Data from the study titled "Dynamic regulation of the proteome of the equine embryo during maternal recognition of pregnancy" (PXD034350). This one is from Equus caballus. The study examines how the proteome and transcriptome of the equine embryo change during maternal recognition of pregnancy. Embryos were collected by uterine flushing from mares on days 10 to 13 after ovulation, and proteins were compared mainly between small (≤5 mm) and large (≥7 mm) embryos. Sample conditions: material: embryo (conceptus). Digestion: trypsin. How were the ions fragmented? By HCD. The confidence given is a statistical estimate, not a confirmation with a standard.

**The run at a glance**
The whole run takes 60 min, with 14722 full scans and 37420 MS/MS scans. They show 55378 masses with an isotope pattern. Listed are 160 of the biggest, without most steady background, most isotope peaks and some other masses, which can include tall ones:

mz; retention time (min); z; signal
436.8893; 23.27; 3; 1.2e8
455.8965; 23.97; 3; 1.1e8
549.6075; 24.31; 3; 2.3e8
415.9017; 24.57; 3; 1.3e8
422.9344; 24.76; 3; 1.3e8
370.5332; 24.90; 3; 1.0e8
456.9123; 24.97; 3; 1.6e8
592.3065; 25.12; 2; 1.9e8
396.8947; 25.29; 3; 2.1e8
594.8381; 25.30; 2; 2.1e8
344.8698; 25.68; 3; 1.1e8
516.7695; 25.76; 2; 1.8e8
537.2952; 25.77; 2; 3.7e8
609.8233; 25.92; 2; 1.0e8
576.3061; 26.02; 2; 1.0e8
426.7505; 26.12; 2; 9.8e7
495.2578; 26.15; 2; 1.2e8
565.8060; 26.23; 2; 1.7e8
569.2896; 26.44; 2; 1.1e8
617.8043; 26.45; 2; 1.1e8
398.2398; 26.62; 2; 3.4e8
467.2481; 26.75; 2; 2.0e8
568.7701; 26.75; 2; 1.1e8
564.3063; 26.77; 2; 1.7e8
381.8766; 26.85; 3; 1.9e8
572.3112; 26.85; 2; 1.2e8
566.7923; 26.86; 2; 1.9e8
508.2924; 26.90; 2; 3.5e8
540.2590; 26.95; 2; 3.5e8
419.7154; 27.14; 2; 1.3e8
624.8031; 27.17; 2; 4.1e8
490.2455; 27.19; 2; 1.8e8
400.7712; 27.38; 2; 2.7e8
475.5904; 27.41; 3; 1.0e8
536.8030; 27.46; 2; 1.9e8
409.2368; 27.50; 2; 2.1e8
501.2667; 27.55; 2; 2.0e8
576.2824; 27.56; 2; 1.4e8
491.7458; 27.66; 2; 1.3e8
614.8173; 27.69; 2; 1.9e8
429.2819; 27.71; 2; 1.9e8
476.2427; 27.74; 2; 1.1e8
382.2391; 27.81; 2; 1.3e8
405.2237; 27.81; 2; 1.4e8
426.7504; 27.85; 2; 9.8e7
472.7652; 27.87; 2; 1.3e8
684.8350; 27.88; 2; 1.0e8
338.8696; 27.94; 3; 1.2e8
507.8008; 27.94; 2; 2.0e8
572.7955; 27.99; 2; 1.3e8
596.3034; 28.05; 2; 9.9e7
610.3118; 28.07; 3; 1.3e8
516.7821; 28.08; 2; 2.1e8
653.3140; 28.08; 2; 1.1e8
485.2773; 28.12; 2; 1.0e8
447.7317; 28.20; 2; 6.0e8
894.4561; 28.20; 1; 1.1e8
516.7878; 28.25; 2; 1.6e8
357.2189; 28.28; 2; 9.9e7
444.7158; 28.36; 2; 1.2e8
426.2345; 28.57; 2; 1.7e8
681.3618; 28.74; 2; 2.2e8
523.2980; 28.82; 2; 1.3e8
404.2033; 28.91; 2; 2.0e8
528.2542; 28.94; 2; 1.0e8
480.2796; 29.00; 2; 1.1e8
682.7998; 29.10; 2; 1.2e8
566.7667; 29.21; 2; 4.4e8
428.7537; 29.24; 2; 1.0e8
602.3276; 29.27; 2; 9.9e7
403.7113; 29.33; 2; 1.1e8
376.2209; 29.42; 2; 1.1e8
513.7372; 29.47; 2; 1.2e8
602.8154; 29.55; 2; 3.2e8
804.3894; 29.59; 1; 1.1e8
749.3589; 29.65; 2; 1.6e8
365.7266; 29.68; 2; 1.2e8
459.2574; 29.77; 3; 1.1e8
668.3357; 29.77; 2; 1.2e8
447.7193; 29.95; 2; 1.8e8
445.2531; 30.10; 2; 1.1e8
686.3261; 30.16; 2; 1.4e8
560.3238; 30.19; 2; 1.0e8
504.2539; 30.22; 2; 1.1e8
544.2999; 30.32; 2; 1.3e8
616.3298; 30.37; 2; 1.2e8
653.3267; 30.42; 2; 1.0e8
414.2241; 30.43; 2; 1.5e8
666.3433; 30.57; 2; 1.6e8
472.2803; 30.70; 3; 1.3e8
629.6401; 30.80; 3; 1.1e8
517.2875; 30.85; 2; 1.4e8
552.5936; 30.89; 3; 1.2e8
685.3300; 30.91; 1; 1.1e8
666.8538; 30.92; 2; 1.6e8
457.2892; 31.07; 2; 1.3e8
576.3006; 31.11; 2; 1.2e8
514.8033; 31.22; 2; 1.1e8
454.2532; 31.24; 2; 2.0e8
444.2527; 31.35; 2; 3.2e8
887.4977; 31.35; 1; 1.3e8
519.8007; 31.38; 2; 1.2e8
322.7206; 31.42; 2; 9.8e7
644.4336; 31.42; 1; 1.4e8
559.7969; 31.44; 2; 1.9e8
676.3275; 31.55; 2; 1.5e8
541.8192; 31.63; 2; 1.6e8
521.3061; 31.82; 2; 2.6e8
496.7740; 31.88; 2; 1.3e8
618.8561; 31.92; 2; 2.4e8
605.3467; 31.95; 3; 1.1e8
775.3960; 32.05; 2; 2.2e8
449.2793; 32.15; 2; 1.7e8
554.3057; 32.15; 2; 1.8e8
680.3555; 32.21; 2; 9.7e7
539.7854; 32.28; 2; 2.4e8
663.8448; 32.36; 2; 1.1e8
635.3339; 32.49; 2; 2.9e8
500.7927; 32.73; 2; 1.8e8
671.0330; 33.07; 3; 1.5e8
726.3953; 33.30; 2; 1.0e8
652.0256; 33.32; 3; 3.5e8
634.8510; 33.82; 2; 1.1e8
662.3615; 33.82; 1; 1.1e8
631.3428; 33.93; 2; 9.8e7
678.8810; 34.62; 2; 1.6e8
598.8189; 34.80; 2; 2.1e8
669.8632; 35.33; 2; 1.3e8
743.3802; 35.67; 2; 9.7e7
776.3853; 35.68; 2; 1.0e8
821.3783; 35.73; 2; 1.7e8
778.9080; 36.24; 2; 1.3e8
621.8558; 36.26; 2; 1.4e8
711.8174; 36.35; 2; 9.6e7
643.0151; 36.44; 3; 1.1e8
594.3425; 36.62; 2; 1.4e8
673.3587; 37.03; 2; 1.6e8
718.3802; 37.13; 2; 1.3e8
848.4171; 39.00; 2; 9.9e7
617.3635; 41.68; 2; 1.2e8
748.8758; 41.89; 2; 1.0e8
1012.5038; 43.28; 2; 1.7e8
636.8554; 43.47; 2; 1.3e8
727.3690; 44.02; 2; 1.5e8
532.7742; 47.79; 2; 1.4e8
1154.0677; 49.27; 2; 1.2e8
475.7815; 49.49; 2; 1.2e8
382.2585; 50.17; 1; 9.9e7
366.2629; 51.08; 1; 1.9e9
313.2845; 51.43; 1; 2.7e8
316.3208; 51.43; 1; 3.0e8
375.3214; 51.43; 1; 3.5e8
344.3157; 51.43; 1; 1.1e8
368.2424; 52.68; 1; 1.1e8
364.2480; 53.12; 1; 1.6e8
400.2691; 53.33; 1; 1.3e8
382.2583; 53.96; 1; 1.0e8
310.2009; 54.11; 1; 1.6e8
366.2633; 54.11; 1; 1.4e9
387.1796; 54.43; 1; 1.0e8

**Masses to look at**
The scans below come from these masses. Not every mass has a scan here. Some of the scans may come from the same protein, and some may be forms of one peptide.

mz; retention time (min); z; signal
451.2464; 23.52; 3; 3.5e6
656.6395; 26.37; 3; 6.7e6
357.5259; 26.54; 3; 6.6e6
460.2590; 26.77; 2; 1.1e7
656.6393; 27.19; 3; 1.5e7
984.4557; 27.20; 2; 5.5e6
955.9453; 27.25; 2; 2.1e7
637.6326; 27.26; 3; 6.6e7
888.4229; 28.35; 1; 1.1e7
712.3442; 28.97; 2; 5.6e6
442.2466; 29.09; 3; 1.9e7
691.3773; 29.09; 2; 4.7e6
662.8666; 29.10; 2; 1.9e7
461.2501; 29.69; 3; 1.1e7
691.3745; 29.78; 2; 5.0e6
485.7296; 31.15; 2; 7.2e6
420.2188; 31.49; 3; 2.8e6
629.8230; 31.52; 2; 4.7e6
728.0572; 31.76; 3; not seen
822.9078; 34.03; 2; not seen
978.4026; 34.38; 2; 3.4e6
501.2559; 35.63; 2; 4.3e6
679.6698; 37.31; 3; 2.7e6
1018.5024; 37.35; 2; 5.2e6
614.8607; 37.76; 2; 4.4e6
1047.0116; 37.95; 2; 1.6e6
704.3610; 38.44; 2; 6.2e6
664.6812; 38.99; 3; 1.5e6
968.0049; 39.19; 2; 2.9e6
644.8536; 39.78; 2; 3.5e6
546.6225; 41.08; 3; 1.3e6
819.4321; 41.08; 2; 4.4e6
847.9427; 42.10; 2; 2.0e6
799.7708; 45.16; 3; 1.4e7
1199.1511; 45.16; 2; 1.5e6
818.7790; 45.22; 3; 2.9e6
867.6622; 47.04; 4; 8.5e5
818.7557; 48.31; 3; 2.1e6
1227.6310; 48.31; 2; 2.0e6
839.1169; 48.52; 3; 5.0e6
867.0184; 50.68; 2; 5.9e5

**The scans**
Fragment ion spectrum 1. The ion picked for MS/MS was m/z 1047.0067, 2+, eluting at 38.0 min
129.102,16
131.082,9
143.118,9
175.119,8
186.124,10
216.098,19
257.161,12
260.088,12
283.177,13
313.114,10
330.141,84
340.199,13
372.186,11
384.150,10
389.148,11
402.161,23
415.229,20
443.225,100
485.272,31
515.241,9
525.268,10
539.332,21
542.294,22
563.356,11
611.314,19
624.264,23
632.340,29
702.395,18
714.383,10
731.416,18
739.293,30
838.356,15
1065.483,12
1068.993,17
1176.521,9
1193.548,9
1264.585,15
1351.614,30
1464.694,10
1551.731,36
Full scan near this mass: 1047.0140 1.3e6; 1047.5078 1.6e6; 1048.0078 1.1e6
Putative IDs:
1. (cam)-TGNLVSLSAQNLVDC(cam)STEK (confidence 0.65)
Fragment annotation: y5 at 624.26, y6 at 739.29, y7 at 838.36, y9 at 1065.48, y10 at 1193.55, y11 at 1264.59, y12 at 1351.61, y13 at 1464.69, y14 at 1551.73, b2 at 216.10, b3 at 330.14, b4 at 443.23, b5 at 542.29, y1-H2O at 129.10, y10-NH3 at 1176.52, b3-NH3 at 313.11, b5-NH3 at 525.27, b6-H2O at 611.31, a1 at 131.08, a4 at 415.23

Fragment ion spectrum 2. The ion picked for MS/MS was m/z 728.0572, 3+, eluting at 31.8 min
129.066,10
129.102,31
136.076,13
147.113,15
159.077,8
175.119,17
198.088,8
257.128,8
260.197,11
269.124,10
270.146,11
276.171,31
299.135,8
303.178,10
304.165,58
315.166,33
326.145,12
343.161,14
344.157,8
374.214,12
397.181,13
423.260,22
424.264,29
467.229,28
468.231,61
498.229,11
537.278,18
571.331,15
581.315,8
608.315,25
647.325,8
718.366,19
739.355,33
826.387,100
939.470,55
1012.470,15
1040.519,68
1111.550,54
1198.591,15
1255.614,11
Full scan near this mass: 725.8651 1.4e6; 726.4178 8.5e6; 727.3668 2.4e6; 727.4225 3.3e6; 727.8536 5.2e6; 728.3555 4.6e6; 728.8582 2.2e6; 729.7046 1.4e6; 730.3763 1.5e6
Putative IDs:
1. LQEVGRTEPELLVAHAYTR (confidence 0.60)
Fragment annotation: y1 at 175.12, y2 at 276.17, y5 at 647.33, y6 at 718.37, y5-H2O 2+ at 315.17, Y immonium at 136.08
Further peaks fit a co-eluting peptide: AGAGSATLSMAYAGAR [z=2] - b2 at 129.07, y3 at 303.18, b5 at 344.16, y4 at 374.21, y5 at 537.28, y6 at 608.32, y7 at 739.36, y8 at 826.39, y9 at 939.47, y10 at 1040.52, y11 at 1111.55, y12 at 1198.59, y13 at 1255.61

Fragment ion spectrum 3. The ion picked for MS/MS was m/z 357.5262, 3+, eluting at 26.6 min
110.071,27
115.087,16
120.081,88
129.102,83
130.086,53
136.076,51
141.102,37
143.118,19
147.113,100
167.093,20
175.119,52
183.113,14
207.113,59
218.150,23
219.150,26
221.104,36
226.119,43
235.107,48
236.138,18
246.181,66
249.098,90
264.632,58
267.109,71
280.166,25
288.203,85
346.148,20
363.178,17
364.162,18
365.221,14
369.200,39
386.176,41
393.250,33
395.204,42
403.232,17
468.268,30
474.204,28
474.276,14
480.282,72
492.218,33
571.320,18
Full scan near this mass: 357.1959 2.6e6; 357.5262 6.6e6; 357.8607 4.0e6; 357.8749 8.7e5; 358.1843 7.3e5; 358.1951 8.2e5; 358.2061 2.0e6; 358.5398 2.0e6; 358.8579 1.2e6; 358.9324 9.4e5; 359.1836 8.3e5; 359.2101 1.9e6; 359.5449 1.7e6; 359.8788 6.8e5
Putative IDs:
1. EHPQVSFVK (confidence 0.99)
Fragment annotation: y1 at 147.11, y2 at 246.18, y3 at 393.25, y4 at 480.28, b2 at 267.11, b3 at 364.16, b4 at 492.22, y1-H2O at 129.10, y1-NH3 at 130.09, b2-H2O at 249.10, b3-H2O at 346.15, internal SF-CO at 207.11, internal PQ at 226.12, internal SF at 235.11, internal HPQ at 363.18, H immonium at 110.07, F immonium at 120.08

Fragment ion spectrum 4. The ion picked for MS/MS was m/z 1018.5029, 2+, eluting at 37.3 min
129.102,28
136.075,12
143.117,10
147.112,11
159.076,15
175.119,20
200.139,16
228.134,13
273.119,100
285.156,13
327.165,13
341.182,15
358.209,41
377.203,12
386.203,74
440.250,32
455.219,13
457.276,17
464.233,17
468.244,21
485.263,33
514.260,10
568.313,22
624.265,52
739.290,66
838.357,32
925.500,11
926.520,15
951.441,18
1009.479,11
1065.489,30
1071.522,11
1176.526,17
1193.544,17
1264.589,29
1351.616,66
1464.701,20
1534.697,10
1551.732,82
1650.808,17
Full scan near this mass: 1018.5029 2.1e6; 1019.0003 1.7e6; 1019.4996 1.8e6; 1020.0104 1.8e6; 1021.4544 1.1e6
Putative IDs:
1. TGNLVSLSAQNLVDC(cam)STEK (confidence 0.99)
Fragment annotation: y1 at 147.11, y3 at 377.20, y4 at 464.23, y5 at 624.27, y6 at 739.29, y7 at 838.36, y8 at 951.44, y9 at 1065.49, y10 at 1193.54, y11 at 1264.59, y12 at 1351.62, y13 at 1464.70, y14 at 1551.73, y15 at 1650.81, b2 at 159.08, b3 at 273.12, b4 at 386.20, y1-H2O at 129.10, y10-NH3 at 1176.53, y14-NH3 at 1534.70, b5-NH3 at 468.24, a4 at 358.21, internal NL-CO at 200.14, internal NL at 228.13, internal GNL at 285.16

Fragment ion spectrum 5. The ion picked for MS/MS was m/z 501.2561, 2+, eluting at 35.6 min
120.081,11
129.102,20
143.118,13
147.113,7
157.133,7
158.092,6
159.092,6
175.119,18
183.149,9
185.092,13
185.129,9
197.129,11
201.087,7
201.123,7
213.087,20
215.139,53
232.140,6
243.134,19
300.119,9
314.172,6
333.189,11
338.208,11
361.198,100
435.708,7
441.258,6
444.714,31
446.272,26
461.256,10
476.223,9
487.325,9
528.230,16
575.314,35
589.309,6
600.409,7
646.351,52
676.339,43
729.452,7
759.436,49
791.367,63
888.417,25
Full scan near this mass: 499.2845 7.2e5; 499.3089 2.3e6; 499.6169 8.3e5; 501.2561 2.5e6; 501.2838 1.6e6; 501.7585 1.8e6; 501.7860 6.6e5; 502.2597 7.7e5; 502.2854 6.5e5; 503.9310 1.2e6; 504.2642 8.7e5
Putative IDs:
1. LPDSLDWR (confidence 0.99)
Fragment annotation: y1 at 175.12, y2 at 361.20, y3 at 476.22, y4 at 589.31, y5 at 676.34, y6 at 791.37, y7 at 888.42, y7 2+ at 444.71, y1-NH3 at 158.09, y7-H2O 2+ at 435.71, a2 at 183.15, internal PD-CO at 185.09, internal SL at 201.12, internal PD at 213.09, internal PDS at 300.12, internal PDSLD at 528.23, W immonium at 159.09

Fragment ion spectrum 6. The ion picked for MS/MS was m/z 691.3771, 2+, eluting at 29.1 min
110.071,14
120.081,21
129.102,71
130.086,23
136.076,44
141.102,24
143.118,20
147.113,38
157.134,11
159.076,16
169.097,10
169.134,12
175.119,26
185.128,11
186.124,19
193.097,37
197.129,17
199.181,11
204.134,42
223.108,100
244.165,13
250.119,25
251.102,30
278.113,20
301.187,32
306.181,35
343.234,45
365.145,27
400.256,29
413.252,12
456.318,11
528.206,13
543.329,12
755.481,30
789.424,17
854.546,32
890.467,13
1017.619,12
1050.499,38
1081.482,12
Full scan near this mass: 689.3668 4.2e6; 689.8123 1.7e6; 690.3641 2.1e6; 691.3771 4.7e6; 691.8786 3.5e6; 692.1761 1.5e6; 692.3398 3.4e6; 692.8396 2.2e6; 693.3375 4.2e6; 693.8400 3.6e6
Putative IDs:
1. SYNYVNK(cam)LPVK (confidence 0.75)
Fragment annotation: y1 at 147.11, y3 at 343.23, y4 at 456.32, y6 at 755.48, y7 at 854.55, y8 at 1017.62, b2 at 251.10, b3 at 365.15, b4 at 528.21, y1-H2O at 129.10, y1-NH3 at 130.09, a2 at 223.11, internal NK(cam)L at 413.25, Y immonium at 136.08

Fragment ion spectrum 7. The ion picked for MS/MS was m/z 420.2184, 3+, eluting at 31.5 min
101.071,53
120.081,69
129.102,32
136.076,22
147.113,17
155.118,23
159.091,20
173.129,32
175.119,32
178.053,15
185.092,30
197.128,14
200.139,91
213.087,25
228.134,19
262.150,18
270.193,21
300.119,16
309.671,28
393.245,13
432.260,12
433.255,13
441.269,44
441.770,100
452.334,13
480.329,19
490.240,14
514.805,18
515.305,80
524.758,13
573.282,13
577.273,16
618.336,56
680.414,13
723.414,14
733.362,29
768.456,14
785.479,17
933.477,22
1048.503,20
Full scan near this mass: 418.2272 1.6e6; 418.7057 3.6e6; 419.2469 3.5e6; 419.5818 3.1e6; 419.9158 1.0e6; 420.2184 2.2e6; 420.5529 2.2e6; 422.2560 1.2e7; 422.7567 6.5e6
Compared with scan 5, this peptide measures about 257.14 Da heavier. Moved by the same mass: that scan's y1 to 432.26 (y3 here), y2 to 618.34 (y4 here), y3 to 733.36 (y5 here), y5 to 933.48 (y7 here), y6 to 1048.50 (y8 here).
Putative IDs:
1. LPDSLDWREK (confidence 0.99)
Fragment annotation: y1 at 147.11, y3 at 432.26, y4 at 618.34, y4 2+ at 309.67, y5 at 733.36, y7 at 933.48, y8 at 1048.50, y8 2+ at 524.76, y9 2+ at 573.28, y1-H2O at 129.10, internal PDS at 300.12, W immonium at 159.09

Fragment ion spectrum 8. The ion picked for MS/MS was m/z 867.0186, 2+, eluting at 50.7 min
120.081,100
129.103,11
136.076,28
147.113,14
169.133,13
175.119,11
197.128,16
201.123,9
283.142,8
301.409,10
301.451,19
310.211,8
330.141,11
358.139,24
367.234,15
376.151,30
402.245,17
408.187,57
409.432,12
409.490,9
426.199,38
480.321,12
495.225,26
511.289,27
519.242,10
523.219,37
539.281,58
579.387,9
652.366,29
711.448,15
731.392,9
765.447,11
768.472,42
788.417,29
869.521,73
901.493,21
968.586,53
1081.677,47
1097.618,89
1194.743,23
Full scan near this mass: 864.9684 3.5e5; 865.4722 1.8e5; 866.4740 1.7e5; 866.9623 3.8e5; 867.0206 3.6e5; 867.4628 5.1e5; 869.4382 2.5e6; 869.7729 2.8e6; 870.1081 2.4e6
Putative IDs:
1. (pyro)-QLGSGLLLVTGPLVLNR (confidence 0.99)
Fragment annotation: y1 at 175.12, y3 at 402.25, y6 at 711.45, y7 at 768.47, y8 at 869.52, y9 at 968.59, y10 at 1081.68, y11 at 1194.74, b5 at 426.20, b6 at 539.28, b7 at 652.37, b8 at 765.45, b5-H2O at 408.19, a2 at 197.13, a6 at 511.29, internal VT at 201.12, internal PLV at 310.21, internal GPLV at 367.23

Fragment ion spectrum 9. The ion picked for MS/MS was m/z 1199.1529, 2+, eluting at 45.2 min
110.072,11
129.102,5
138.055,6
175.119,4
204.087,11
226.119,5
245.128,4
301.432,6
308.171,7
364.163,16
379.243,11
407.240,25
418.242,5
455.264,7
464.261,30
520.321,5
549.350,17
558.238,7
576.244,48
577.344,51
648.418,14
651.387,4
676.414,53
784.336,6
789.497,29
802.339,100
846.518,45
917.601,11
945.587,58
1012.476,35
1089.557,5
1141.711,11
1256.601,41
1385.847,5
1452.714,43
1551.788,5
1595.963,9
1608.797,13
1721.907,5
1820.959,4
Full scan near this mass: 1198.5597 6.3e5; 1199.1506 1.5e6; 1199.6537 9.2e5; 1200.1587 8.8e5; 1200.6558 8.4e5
Putative IDs:
1. AVVHGIVLGVPVPFPIPEPDGC(cam)K (confidence 0.99)
Fragment annotation: y3 at 364.16, y5 at 576.24, y7 at 802.34, y9 at 1012.48, y11 at 1256.60, y13 at 1452.71, y14 at 1551.79, y15 at 1608.80, y17 at 1820.96, b4 at 407.24, b5 at 464.26, b6 at 577.34, b7 at 676.41, b8 at 789.50, b9 at 846.52, b10 at 945.59, b12 at 1141.71, b16 at 1595.96, y1-H2O at 129.10, y5-H2O at 558.24, y7-H2O at 784.34, a4 at 379.24, a6 at 549.35, a7 at 648.42, internal PF at 245.13, internal HGI at 308.17, internal PFPI at 455.26, internal PVPFPI at 651.39, H immonium at 110.07

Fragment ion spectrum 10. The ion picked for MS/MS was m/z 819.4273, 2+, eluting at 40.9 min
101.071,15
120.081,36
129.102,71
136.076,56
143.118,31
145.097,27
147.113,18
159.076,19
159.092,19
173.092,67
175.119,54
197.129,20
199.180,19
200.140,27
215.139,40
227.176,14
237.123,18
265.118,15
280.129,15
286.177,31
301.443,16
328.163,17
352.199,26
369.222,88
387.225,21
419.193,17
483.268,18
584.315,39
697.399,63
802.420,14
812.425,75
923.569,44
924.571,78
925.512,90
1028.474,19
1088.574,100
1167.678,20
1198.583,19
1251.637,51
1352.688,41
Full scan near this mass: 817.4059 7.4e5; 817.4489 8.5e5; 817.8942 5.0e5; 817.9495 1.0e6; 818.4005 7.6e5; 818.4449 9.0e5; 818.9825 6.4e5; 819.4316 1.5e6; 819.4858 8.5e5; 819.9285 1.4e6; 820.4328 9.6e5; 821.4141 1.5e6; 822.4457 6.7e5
Putative IDs:
1. TALTYYLDITNPPR (confidence 0.99)
Fragment annotation: y1 at 175.12, y3 at 369.22, y4 at 483.27, y5 at 584.32, y6 at 697.40, y7 at 812.43, y8 at 925.51, y9 at 1088.57, y10 at 1251.64, y11 at 1352.69, b2 at 173.09, b3 at 286.18, b4 at 387.23, y3-NH3 at 352.20, a2 at 145.10, internal LT-H2O at 197.13, internal LT at 215.14, internal TY-CO at 237.12, internal TY at 265.12, Y immonium at 136.08

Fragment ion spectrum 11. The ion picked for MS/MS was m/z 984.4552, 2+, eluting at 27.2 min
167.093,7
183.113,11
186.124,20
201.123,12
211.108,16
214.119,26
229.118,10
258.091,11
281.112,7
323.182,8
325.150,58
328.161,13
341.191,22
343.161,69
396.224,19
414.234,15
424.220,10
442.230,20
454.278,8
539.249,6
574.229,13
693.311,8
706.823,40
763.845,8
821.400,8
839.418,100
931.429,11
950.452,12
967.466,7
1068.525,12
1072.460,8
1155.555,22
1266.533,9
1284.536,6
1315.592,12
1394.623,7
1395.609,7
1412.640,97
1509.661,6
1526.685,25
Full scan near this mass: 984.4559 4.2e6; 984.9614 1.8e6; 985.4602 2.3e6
Putative IDs:
1. EVNVNPC(cam)STQPC(cam)QLH(cam)K (confidence 0.70)
Fragment annotation: y2 at 341.19, y3 at 454.28, y6 at 839.42, y8 at 1068.53, y9 at 1155.56, y10 at 1315.59, y11 at 1412.64, y11 2+ at 706.82, y12 at 1526.69, y12 2+ at 763.85, b2 at 229.12, b3 at 343.16, b4 at 442.23, y2-H2O at 323.18, y7-NH3 at 950.45, y11-H2O at 1394.62, y11-NH3 at 1395.61, y12-NH3 at 1509.66, b2-H2O at 211.11, b3-H2O at 325.15, b4-H2O at 424.22, b5-NH3 at 539.25, a2 at 201.12, a4 at 414.23, internal VN-CO at 186.12, internal VN at 214.12, internal PC(cam) at 258.09, internal NVN at 328.16, internal PC(cam)STQ at 574.23, internal PC(cam)QLH(cam) at 693.31

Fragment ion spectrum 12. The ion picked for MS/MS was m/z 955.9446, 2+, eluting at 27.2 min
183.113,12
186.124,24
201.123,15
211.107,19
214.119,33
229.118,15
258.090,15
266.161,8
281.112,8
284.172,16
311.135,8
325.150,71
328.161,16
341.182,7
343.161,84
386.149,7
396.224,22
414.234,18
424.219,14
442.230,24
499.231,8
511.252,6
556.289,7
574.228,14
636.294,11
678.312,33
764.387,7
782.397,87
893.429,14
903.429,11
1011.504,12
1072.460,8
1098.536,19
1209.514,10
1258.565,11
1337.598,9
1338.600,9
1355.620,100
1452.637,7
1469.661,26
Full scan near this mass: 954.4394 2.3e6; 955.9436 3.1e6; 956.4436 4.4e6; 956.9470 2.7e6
Putative IDs:
1. EVNVNPC(cam)STQPC(cam)QLHK (confidence 0.99)
Fragment annotation: y2 at 284.17, y6 at 782.40, y8 at 1011.50, y9 at 1098.54, y10 at 1258.57, y11 at 1355.62, y11 2+ at 678.31, y12 at 1469.66, b2 at 229.12, b3 at 343.16, b4 at 442.23, y2-H2O at 266.16, y7-NH3 at 893.43, y11-H2O at 1337.60, y11-NH3 at 1338.60, y12-NH3 at 1452.64, b2-H2O at 211.11, b3-H2O at 325.15, b4-H2O at 424.22, b6-NH3 at 636.29, b11-NH3 at 1209.51, a2 at 201.12, a4 at 414.23, internal VN-CO at 186.12, internal VN at 214.12, internal PC(cam) at 258.09, internal NVN at 328.16, internal QPC(cam) at 386.15, internal PC(cam)QL at 499.23, internal PC(cam)STQ at 574.23

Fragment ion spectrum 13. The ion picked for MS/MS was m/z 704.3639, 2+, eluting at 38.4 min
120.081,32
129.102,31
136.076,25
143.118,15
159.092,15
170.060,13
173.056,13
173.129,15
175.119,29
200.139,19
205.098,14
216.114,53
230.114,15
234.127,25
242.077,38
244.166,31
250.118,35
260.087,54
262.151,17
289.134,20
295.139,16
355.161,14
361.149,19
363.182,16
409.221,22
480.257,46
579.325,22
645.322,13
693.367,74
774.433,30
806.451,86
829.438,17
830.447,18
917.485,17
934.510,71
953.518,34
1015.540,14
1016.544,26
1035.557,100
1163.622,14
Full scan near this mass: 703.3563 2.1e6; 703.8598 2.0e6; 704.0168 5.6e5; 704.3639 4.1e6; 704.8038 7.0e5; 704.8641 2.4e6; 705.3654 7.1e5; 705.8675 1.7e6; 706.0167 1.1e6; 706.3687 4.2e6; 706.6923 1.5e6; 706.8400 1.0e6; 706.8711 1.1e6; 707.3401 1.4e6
Putative IDs:
1. DGSLTQLNVAFSR (confidence 0.99)
Fragment annotation: y1 at 175.12, y2 at 262.15, y3 at 409.22, y4 at 480.26, y5 at 579.33, y6 at 693.37, y7 at 806.45, y8 at 934.51, y9 at 1035.56, b2 at 173.06, b3 at 260.09, y8-NH3 at 917.49, b3-H2O at 242.08, b4-H2O at 355.16, internal TQ at 230.11, F immonium at 120.08

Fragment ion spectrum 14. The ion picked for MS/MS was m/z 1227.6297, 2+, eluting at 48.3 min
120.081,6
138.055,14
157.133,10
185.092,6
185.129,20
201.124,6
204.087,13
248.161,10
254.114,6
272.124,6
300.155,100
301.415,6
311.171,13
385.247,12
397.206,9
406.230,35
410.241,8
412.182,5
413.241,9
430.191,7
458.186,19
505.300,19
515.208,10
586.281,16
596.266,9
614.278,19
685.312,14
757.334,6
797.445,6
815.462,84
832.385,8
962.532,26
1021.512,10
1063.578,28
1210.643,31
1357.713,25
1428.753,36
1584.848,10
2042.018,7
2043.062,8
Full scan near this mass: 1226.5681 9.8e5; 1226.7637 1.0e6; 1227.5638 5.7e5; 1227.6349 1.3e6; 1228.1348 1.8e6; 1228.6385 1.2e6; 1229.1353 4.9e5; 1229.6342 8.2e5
Putative IDs:
1. ALDLPSSGEGVAFFTFPNVVSATK (confidence 0.99)
Fragment annotation: y2 at 248.16, y4 at 406.23, y5 at 505.30, y8 at 815.46, y9 at 962.53, y10 at 1063.58, y11 at 1210.64, y12 at 1357.71, y13 at 1428.75, y15 at 1584.85, y20 at 2042.02, y20 2+ at 1021.51, b2 at 185.13, b3 at 300.16, b4 at 413.24, y8-H2O at 797.45, a2 at 157.13, a4 at 385.25, internal PS at 185.09, internal PSS-H2O at 254.11, internal PSS at 272.12, internal PNV at 311.17, internal PNVV at 410.24, internal PSSGE at 458.19, internal PSSGEG at 515.21, F immonium at 120.08

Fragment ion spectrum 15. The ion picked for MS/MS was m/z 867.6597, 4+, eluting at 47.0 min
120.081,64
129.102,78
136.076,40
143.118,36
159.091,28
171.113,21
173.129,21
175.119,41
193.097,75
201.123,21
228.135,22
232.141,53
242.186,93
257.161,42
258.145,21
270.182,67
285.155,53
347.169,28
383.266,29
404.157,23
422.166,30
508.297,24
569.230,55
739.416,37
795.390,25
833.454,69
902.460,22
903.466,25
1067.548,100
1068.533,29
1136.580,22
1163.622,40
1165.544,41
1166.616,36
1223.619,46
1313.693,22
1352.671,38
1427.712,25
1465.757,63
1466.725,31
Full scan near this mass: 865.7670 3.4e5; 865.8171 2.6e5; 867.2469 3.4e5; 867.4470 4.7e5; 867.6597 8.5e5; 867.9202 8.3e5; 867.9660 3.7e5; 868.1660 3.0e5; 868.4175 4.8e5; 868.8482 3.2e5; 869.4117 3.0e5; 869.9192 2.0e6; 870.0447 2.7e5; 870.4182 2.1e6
Putative IDs:
1. LDN(deam)LHSC(cam)FC(cam)ALQALIDSC(cam)ANPASLASEPHVR (confidence 0.35)
2. LDNLHSC(cam)FC(cam)ALQALIDSC(cam)ANPASLASEPHVR as its M+1 isotope (confidence 0.20)
Deamidation and a 13C precursor both add about 1 Da.
Fragment annotation (top candidate): y1 at 175.12, y4 at 508.30, y11 at 1163.62, y20 2+ at 1068.53, y2-NH3 at 257.16, a2 at 201.12, F immonium at 120.08

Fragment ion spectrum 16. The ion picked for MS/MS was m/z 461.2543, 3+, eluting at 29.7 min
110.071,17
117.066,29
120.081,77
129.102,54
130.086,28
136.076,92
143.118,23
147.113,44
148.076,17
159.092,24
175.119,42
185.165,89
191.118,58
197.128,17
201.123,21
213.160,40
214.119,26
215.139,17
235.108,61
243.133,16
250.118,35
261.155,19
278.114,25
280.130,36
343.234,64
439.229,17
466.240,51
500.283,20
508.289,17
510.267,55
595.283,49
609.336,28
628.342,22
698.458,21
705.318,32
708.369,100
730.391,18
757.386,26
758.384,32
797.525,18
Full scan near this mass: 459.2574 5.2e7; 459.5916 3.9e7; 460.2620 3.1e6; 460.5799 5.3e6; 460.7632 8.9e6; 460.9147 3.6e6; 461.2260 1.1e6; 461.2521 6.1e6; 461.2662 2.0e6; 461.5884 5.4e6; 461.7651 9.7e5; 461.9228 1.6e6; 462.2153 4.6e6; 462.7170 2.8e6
Putative IDs:
1. (cam)-SYNYVNKLPVK (confidence 0.35)
Fragment annotation: y1 at 147.11, y3 at 343.23, y6 at 698.46, y7 at 797.53, y1-H2O at 129.10, y1-NH3 at 130.09, a1 at 117.07, a2 at 280.13, Y immonium at 136.08

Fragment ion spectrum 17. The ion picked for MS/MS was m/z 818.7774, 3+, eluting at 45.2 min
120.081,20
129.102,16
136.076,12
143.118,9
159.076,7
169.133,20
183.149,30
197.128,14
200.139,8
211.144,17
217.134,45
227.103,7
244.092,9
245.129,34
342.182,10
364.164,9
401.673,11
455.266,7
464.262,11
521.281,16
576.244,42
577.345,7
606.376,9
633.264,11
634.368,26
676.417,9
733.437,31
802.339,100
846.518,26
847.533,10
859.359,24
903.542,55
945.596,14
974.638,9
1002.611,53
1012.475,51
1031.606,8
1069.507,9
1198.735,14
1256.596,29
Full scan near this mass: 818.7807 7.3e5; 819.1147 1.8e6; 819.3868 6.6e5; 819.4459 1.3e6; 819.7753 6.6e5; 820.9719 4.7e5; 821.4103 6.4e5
Compared with scan 9, the neutral mass is about 57.02 Da heavier. The peaks in common include that scan's y3, y5, y7, y9 and y11. Moved by the same mass: that scan's b4 to 464.26, b5 to 521.28, b6 to 634.37, b7 to 733.44, b8 to 846.52.
Putative IDs:
1. AVVH(cam)GIVLGVPVPFPIPEPDGC(cam)K (confidence 0.60)
2. (cam)-AVVHGIVLGVPVPFPIPEPDGC(cam)K (confidence 0.10)
The doubt is over which residue is modified.
Fragment annotation (top candidate): y3 at 364.16, y5 at 576.24, y7 at 802.34, y7 2+ at 401.67, y9 at 1012.48, y11 at 1256.60, b4 at 464.26, b5 at 521.28, b6 at 634.37, b7 at 733.44, b8 at 846.52, b9 at 903.54, b10 at 1002.61, b12 at 1198.74, y1-H2O at 129.10, a2 at 143.12, a6 at 606.38, internal VP-CO at 169.13, internal PI-CO at 183.15, internal VP at 197.13, internal PI at 211.14, internal PF-CO at 217.13, internal PE at 227.10, internal PF at 245.13, internal PFP at 342.18, internal PFPI at 455.27, F immonium at 120.08

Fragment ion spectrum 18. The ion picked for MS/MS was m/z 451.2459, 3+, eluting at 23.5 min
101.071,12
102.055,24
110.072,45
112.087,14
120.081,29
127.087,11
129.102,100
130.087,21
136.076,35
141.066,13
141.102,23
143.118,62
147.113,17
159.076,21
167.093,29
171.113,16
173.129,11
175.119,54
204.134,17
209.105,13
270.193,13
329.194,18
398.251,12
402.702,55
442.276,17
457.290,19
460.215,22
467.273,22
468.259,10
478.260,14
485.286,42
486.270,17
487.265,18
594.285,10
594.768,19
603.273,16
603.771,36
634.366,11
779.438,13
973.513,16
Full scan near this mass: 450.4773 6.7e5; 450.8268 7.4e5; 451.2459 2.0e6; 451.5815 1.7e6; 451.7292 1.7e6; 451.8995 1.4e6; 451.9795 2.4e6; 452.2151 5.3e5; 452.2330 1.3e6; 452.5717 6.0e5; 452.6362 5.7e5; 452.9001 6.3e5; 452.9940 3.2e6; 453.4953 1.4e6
Putative IDs:
1. AVAHH(cam)TTAAFIR (confidence 0.35)
Fragment annotation: y1 at 175.12, y7 at 779.44, y8 at 973.51, y8 2+ at 487.27, b2 at 171.11, y2-H2O at 270.19, y8-H2O 2+ at 478.26, a2 at 143.12, H immonium at 110.07, R-NH3 immonium at 112.09, F immonium at 120.08

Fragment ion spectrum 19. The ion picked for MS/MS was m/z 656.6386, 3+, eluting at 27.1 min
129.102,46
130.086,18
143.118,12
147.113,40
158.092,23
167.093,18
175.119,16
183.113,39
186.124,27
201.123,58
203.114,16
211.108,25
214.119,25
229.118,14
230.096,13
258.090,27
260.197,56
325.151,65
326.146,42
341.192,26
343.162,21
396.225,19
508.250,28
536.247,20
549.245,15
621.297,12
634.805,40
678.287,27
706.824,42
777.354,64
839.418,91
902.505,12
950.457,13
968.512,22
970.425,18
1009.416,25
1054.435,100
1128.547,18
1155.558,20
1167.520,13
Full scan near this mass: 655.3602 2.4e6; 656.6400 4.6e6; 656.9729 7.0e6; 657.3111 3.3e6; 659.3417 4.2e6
Putative IDs:
1. EVNVNPC(cam)STQPC(cam)QLH(cam)K (confidence 0.40)
Fragment annotation: y1 at 147.11, y2 at 341.19, y6 at 839.42, y9 at 1155.56, y11 2+ at 706.82, b2 at 229.12, b3 at 343.16, y1-H2O at 129.10, y1-NH3 at 130.09, y7-NH3 at 950.46, b2-H2O at 211.11, b3-H2O at 325.15, a2 at 201.12

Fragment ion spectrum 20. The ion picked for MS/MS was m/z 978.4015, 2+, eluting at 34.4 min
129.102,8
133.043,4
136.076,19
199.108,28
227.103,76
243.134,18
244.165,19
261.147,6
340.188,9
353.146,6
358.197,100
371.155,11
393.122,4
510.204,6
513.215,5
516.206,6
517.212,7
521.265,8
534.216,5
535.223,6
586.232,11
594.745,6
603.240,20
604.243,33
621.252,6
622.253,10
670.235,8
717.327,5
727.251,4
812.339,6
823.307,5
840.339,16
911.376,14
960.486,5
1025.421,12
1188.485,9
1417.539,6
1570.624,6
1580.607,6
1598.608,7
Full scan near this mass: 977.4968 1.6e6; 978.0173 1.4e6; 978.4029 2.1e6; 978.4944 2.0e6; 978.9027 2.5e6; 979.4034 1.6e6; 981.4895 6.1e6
Putative IDs:
1. NSGNHC(cam)GIANYC(cam)SYPEI (confidence 0.99)
Fragment annotation: y2 at 261.15, y3 at 358.20, y4 at 521.27, b5 at 510.20, b6 at 670.24, b7 at 727.25, b8 at 840.34, b9 at 911.38, b10 at 1025.42, b10 2+ at 513.22, b11 at 1188.49, b11 2+ at 594.75, b14 at 1598.61, y2-H2O at 243.13, y3-H2O at 340.19, b8-NH3 at 823.31, b11-NH3 2+ at 586.23, b13-H2O at 1417.54, b14-H2O at 1580.61, internal PE-CO at 199.11, internal PE at 227.10, C(cam) immonium at 133.04, Y immonium at 136.08

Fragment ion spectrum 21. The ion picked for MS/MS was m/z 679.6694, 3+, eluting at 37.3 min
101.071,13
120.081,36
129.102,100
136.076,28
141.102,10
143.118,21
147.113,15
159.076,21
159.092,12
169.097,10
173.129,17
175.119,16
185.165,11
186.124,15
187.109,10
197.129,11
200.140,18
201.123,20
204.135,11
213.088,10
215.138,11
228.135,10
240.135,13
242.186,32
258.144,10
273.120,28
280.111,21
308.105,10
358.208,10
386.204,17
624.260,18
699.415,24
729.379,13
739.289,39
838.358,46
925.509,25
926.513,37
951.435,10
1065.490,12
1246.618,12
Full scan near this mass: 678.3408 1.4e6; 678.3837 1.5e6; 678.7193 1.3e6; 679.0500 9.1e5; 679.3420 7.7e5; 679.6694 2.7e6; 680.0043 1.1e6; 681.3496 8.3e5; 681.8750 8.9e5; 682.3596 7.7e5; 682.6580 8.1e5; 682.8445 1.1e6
Putative IDs:
1. TGNLVSLSAQNLVDC(cam)STEK as its M+1 isotope (confidence 0.98)
Fragment annotation: y1 at 147.11, y5 at 624.26, y6 at 739.29, y7 at 838.36, y8 at 951.44, y9 at 1065.49, b2 at 159.08, b3 at 273.12, b4 at 386.20, y1-H2O at 129.10, y2-H2O at 258.14, a4 at 358.21, Q immonium at 101.07

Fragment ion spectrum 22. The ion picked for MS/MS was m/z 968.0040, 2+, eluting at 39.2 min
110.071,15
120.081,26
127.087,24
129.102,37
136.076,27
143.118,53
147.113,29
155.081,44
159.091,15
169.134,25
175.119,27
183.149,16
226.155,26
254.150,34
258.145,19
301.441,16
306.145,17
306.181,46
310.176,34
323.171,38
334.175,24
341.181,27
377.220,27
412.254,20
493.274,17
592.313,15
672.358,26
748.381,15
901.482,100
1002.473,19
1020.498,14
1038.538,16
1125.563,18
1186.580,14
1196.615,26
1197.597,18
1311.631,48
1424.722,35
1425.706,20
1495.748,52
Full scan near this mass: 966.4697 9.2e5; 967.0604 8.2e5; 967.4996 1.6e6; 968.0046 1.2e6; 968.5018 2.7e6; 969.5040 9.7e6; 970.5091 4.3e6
Putative IDs:
1. GPVSVAIDASHPSFFLYK (confidence 0.99)
Fragment annotation: y1 at 147.11, y2 at 310.18, y7 at 901.48, y8 at 1038.54, y9 at 1125.56, y10 at 1196.62, y11 at 1311.63, y12 at 1424.72, y13 at 1495.75, y13 2+ at 748.38, b2 at 155.08, b3 at 254.15, b4 at 341.18, y1-H2O at 129.10, b4-H2O at 323.17, b6-H2O at 493.27, a2 at 127.09, a3 at 226.16, internal SVA at 258.15, internal PSFFL at 592.31, H immonium at 110.07, F immonium at 120.08, Y immonium at 136.08

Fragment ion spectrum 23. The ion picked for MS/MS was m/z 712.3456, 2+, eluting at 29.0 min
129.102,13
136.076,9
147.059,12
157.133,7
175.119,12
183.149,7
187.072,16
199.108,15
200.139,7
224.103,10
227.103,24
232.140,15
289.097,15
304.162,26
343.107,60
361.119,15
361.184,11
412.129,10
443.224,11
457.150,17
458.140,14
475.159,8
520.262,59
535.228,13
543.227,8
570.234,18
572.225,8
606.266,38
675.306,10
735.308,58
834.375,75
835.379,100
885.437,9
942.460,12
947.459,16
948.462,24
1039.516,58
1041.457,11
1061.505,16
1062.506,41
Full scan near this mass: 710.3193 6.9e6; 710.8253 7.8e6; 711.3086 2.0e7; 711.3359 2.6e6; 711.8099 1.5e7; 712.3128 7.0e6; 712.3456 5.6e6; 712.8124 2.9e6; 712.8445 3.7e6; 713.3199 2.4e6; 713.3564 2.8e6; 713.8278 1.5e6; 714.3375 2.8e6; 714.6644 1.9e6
Putative IDs:
1. GTPEPGPLNAADER (confidence 0.90)
Fragment annotation: y1 at 175.12, y2 at 304.16, y6 at 675.31, y8 at 885.44, y8 2+ at 443.22, y9 at 942.46, y10 at 1039.52, y10 2+ at 520.26

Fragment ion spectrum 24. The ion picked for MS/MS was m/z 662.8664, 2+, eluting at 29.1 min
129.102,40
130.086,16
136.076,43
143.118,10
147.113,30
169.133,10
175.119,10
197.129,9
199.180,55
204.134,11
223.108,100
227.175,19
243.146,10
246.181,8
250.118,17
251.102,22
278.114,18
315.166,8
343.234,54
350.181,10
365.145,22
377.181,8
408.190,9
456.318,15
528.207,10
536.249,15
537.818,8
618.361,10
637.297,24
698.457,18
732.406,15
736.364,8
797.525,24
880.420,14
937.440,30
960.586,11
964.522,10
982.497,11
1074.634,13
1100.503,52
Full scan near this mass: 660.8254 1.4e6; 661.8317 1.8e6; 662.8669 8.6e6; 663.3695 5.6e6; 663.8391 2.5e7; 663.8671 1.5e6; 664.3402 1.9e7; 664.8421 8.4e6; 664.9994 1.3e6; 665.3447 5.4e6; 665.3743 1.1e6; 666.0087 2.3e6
Putative IDs:
1. SYNYVNKLPVK (confidence 0.99)
Fragment annotation: y1 at 147.11, y2 at 246.18, y3 at 343.23, y4 at 456.32, y6 at 698.46, y7 at 797.53, y8 at 960.59, y9 at 1074.63, y9 2+ at 537.82, b2 at 251.10, b3 at 365.15, b4 at 528.21, b8 at 982.50, y1-H2O at 129.10, y1-NH3 at 130.09, a2 at 223.11, internal PV-CO at 169.13, internal PV at 197.13, internal NK at 243.15, internal YN-CO at 250.12, internal YN at 278.11, internal NYV at 377.18, Y immonium at 136.08
Further peaks fit a co-eluting peptide: IIYGGSVTGATC(cam)K [z=2] - b2 at 227.18, y3 at 408.19, y5 at 536.25, y6 at 637.30, y7 at 736.36, y9 at 880.42, y10 at 937.44, y11 at 1100.50

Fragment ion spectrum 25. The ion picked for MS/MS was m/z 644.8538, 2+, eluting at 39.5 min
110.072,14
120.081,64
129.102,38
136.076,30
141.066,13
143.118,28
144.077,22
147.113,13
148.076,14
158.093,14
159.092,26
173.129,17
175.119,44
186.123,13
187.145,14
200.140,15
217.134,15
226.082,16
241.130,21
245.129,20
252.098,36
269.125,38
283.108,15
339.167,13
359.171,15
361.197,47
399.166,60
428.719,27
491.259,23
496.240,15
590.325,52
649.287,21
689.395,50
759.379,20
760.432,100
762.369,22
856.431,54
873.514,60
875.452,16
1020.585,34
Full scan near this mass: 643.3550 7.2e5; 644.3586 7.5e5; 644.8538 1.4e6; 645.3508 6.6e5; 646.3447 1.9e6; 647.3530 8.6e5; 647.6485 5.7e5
Putative IDs:
1. (cam)-NPFLAVVTTNR (confidence 0.35)
Fragment annotation: y1 at 175.12, y4 at 491.26, y5 at 590.33, y6 at 689.40, y7 at 760.43, y8 at 873.51, y9 at 1020.59, b2 at 269.13, y1-NH3 at 158.09, b2-NH3 at 252.10, b3-NH3 at 399.17, a1 at 144.08, a2 at 241.13, internal PF-CO at 217.13, internal PF at 245.13, F immonium at 120.08

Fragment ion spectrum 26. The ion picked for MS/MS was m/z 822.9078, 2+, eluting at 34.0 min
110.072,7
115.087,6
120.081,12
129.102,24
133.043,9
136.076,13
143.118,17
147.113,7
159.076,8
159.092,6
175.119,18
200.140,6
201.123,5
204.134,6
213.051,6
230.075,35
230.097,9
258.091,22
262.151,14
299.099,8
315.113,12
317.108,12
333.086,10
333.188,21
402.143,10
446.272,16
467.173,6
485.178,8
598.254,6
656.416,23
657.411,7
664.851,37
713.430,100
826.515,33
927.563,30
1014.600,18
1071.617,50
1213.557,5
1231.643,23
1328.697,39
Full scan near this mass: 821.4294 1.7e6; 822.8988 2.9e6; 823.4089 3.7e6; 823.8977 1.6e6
Putative IDs:
1. NDSPC(cam)GSTIGPILASR (confidence 0.99)
Fragment annotation: y1 at 175.12, y2 at 262.15, y3 at 333.19, y4 at 446.27, y6 at 656.42, y7 at 713.43, y8 at 826.52, y9 at 927.56, y10 at 1014.60, y11 at 1071.62, y12 at 1231.64, y13 at 1328.70, y13 2+ at 664.85, b2 at 230.08, b3 at 317.11, b2-NH3 at 213.05, b3-H2O at 299.10, internal AS at 159.08, internal PC(cam)-CO at 230.10, internal PC(cam) at 258.09, internal PC(cam)G at 315.11, internal SPC(cam)G at 402.14, C(cam) immonium at 133.04

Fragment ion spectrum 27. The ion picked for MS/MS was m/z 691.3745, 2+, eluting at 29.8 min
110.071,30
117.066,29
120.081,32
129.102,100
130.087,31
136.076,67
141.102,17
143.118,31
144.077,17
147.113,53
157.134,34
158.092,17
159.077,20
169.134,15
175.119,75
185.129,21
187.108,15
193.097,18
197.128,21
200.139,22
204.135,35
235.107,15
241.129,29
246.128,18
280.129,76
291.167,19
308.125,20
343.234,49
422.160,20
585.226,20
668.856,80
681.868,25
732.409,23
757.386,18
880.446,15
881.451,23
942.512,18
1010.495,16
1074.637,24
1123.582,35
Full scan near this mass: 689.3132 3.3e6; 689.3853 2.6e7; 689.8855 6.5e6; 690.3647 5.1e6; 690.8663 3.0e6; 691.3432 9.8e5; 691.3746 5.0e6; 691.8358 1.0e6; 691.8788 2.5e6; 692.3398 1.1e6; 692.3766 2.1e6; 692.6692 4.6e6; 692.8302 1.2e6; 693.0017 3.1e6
Putative IDs:
1. (cam)-SYNYVNKLPVK (confidence 0.45)
Fragment annotation: y1 at 147.11, y3 at 343.23, y9 at 1074.64, b2 at 308.13, b3 at 422.16, b4 at 585.23, y1-H2O at 129.10, y1-NH3 at 130.09, a1 at 117.07, a2 at 280.13, Y immonium at 136.08

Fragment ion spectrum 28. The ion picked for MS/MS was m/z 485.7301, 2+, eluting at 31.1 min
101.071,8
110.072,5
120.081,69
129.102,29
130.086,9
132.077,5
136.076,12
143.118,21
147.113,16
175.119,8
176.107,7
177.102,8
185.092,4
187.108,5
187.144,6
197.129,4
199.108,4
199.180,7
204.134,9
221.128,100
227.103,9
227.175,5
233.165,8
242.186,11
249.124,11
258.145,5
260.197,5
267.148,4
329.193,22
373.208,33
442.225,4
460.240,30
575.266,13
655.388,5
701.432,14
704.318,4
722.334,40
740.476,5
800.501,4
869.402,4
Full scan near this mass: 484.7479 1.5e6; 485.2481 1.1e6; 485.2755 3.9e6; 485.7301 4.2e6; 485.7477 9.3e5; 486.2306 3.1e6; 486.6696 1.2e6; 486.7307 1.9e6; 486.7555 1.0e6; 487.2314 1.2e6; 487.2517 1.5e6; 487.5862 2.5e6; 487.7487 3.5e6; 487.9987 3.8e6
Putative IDs:
1. TFFDSPEK (confidence 0.99)
Fragment annotation: y1 at 147.11, y3 at 373.21, y4 at 460.24, y5 at 575.27, y6 at 722.33, y7 at 869.40, b2 at 249.12, y1-H2O at 129.10, y1-NH3 at 130.09, y2-H2O at 258.15, y4-H2O at 442.23, y6-H2O at 704.32, a2 at 221.13, internal SP at 185.09, internal PE-CO at 199.11, internal PE at 227.10, F immonium at 120.08

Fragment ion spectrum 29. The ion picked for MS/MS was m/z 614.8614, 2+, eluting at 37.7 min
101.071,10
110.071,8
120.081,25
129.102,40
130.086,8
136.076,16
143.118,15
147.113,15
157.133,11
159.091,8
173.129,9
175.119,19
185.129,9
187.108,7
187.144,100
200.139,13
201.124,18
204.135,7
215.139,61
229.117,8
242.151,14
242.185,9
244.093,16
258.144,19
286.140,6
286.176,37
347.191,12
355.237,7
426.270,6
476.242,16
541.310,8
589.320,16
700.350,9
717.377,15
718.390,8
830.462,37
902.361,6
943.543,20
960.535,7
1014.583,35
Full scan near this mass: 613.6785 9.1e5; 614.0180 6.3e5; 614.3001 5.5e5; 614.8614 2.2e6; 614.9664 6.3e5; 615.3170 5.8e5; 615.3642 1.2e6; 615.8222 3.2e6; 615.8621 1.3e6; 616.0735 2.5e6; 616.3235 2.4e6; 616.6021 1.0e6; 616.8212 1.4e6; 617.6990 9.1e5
Putative IDs:
1. TLAILQIEAEK (confidence 0.99)
Fragment annotation: y1 at 147.11, y3 at 347.19, y5 at 589.32, y6 at 717.38, y7 at 830.46, y8 at 943.54, y9 at 1014.58, b2 at 215.14, b3 at 286.18, y1-H2O at 129.10, y1-NH3 at 130.09, y2-H2O at 258.14, y6-NH3 at 700.35, a2 at 187.14, internal LA-CO at 157.13, internal LA at 185.13, internal LQ at 242.15, internal ILQ at 355.24, internal AILQ at 426.27, Q immonium at 101.07

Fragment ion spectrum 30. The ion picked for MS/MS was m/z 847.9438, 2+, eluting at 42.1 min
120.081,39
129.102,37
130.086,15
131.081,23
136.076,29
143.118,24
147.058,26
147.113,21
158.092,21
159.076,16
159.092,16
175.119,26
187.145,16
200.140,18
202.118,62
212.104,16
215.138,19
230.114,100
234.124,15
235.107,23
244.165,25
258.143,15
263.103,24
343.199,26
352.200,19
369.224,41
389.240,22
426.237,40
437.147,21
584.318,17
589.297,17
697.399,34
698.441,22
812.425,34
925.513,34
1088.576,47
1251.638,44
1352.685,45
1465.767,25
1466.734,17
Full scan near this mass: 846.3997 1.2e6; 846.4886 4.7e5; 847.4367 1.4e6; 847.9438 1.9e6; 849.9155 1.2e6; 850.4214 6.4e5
Against scan 10, the neutral mass is about 57.03 Da heavier. Shared peaks include that scan's y3, y5, y6, y7, y8, y9, y10 and y11.
Putative IDs:
1. (cam)-TALTYYLDITNPPR (confidence 0.85)
Fragment annotation: y1 at 175.12, y3 at 369.22, y5 at 584.32, y6 at 697.40, y7 at 812.43, y8 at 925.51, y9 at 1088.58, y10 at 1251.64, y11 at 1352.69, y12 at 1465.77, b1 at 159.08, b2 at 230.11, b3 at 343.20, y1-NH3 at 158.09, y3-NH3 at 352.20, b2-H2O at 212.10, b4-H2O at 426.24, b5-H2O at 589.30, a1 at 131.08, a2 at 202.12, internal LT-CO at 187.15, internal LT at 215.14, Y immonium at 136.08

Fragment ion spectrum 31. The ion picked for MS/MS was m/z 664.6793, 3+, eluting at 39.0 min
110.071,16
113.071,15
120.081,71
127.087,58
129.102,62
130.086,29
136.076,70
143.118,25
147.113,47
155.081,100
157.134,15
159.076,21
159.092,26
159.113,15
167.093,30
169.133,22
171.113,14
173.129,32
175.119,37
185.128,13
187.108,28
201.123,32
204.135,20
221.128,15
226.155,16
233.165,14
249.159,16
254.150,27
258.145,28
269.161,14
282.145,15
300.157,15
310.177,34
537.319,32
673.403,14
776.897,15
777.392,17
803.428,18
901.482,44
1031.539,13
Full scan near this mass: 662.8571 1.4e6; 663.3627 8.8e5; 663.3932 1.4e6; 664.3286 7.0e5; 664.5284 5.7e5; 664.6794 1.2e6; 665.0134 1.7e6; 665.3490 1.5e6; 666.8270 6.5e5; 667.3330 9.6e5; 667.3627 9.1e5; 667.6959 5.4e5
Putative IDs:
1. GPVSVAIDASH(cam)PSFFLYK (confidence 0.25)
2. GPVSVAID(cam)ASHPSFFLYK (confidence 0.15)
The doubt is over which residue is modified.
Fragment annotation (top candidate): y1 at 147.11, y2 at 310.18, y7 at 901.48, y13 2+ at 776.90, b2 at 155.08, b3 at 254.15, y1-H2O at 129.10, y1-NH3 at 130.09, a2 at 127.09, a3 at 226.16, internal VA-CO at 143.12, internal AI-CO at 157.13, internal AS at 159.08, internal VS-CO at 159.11, internal VA at 171.11, internal AI at 185.13, internal VS at 187.11, internal SVA at 258.15, internal AID at 300.16, H immonium at 110.07, F immonium at 120.08, Y immonium at 136.08

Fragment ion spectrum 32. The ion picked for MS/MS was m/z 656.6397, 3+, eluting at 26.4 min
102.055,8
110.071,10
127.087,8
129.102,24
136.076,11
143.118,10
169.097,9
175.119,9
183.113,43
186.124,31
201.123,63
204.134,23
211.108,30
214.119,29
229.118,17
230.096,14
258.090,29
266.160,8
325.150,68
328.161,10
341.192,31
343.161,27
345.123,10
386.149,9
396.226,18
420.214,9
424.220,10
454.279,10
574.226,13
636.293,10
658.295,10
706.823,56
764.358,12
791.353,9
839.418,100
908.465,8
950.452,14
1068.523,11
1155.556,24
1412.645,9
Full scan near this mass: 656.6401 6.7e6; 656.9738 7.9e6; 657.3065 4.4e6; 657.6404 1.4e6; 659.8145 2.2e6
Relative to scan 12, the neutral mass is about 57.02 Da heavier. Shared peaks include that scan's b2 and b3. Moved by the same mass: scan 12's y2 to 341.19, y6 to 839.42, y8 to 1068.52, y9 to 1155.56, y11 to 1412.65.
Putative IDs:
1. EVNVNPC(cam)STQPC(cam)QLH(cam)K (confidence 0.55)
2. EVNVNPC(cam)STQPC(cam)QLHK(cam) (confidence 0.20)
The doubt is over which residue is modified.
Fragment annotation (top candidate): y2 at 341.19, y3 at 454.28, y6 at 839.42, y6 2+ at 420.21, y8 at 1068.52, y9 at 1155.56, y10 2+ at 658.30, y11 at 1412.65, y11 2+ at 706.82, b2 at 229.12, b3 at 343.16, y1-H2O at 129.10, y7-NH3 at 950.45, b2-H2O at 211.11, b3-H2O at 325.15, b4-H2O at 424.22, b6-NH3 at 636.29, a1 at 102.06, a2 at 201.12, internal VN-CO at 186.12, internal VN at 214.12, internal PC(cam)-CO at 230.10, internal PC(cam) at 258.09, internal NVN at 328.16, internal PC(cam)S at 345.12, internal QPC(cam) at 386.15, internal PC(cam)STQ at 574.23, H immonium at 110.07

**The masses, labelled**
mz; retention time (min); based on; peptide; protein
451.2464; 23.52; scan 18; AVAHH(cam)TTAAFIR (only a guess); PSMC4, if the peptide is right
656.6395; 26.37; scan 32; EVNVNPC(cam)STQPC(cam)QLH(cam)K (uncertain); NPC2, if the peptide is right
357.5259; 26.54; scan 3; EHPQVSFVK; GLRX3
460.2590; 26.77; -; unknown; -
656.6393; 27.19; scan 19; EVNVNPC(cam)STQPC(cam)QLH(cam)K (only a guess); NPC2, if the peptide is right
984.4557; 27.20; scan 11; EVNVNPC(cam)STQPC(cam)QLH(cam)K (uncertain); NPC2, if the peptide is right
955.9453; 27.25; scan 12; EVNVNPC(cam)STQPC(cam)QLHK; NPC2
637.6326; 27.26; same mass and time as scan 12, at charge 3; EVNVNPC(cam)STQPC(cam)QLHK; NPC2
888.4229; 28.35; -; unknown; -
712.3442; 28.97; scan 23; GTPEPGPLNAADER; DNPEP
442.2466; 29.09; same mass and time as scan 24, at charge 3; SYNYVNKLPVK; NPC2
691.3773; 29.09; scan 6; SYNYVNK(cam)LPVK (uncertain); NPC2, if the peptide is right
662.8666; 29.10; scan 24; SYNYVNKLPVK; NPC2
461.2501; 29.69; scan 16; (cam)-SYNYVNKLPVK (only a guess); NPC2, if the peptide is right
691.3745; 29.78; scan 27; (cam)-SYNYVNKLPVK (only a guess); NPC2, if the peptide is right
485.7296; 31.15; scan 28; TFFDSPEK; NDUFB5
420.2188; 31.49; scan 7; LPDSLDWREK; CTSS
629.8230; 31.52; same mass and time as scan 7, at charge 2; LPDSLDWREK; CTSS
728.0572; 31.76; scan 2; LQEVGRTEPELLVAHAYTR (uncertain); HMOX1, if the peptide is right
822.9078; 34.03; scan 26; NDSPC(cam)GSTIGPILASR; DNPEP
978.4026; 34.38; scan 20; NSGNHC(cam)GIANYC(cam)SYPEI; CTSS
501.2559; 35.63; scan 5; LPDSLDWR; CTSS
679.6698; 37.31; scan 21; TGNLVSLSAQNLVDC(cam)STEK as its M+1 isotope; CTSS
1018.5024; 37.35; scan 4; TGNLVSLSAQNLVDC(cam)STEK; CTSS
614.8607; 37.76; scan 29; TLAILQIEAEK; NDUFB5
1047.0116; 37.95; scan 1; (cam)-TGNLVSLSAQNLVDC(cam)STEK (uncertain); CTSS, if the peptide is right
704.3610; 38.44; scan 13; DGSLTQLNVAFSR; POR
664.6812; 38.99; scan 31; GPVSVAIDASH(cam)PSFFLYK (only a guess); CTSS, if the peptide is right
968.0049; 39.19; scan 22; GPVSVAIDASHPSFFLYK; CTSS
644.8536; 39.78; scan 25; (cam)-NPFLAVVTTNR (only a guess); POR, if the peptide is right
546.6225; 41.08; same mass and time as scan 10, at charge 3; TALTYYLDITNPPR; POR
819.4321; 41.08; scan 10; TALTYYLDITNPPR; POR
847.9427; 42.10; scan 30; (cam)-TALTYYLDITNPPR; POR
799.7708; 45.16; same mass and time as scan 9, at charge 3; AVVHGIVLGVPVPFPIPEPDGC(cam)K; NPC2
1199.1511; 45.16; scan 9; AVVHGIVLGVPVPFPIPEPDGC(cam)K; NPC2
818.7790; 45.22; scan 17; AVVH(cam)GIVLGVPVPFPIPEPDGC(cam)K (uncertain); NPC2, if the peptide is right
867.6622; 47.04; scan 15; LDN(deam)LHSC(cam)FC(cam)ALQALIDSC(cam)ANPASLASEPHVR (only a guess); DNPEP, if the peptide is right
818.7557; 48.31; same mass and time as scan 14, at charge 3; ALDLPSSGEGVAFFTFPNVVSATK; HMOX1
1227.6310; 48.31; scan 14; ALDLPSSGEGVAFFTFPNVVSATK; HMOX1
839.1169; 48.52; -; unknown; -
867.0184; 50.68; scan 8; (pyro)-QLGSGLLLVTGPLVLNR; 60S ribosomal protein L6 (A0A9L0TLM5)

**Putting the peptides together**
- Scans 4, 5, 7, 20, 21 and 22: 5 peptides of Cathepsin S (CTSS, F6VUW2). These scans cover residues 116-125, 157-175, 247-264 and 316-332 of its 332 residues. Scans 1 and 31 may belong here too.
- Scans 9, 12 and 24: 3 peptides of NPC intracellular cholesterol transporter 2 (NPC2, F7CIW5). These scans cover residues 36-51, 72-94 and 106-116 of its 172 residues. Scans 6, 11, 16, 17, 19, 27 and 32 may belong here too.
- Scans 10, 13 and 30: 2 peptides of NADPH--cytochrome P450 reductase (POR, A0A9L0S2P0). These scans cover residues 428-441 and 644-656 of its 737 residues. Scan 25 may belong here too.
- Scans 23 and 26: 2 peptides of Aspartyl aminopeptidase (DNPEP, F6WT76). These scans cover residues 287-300 and 494-509 of its 560 residues. Scan 15 may belong here too.
- Scans 28 and 29: 2 peptides of NADH dehydrogenase [ubiquinone] 1 beta subcomplex subunit 5, mitochondrial (NDUFB5, F7CB31). These scans cover residues 179-186 and 191-201 of its 244 residues.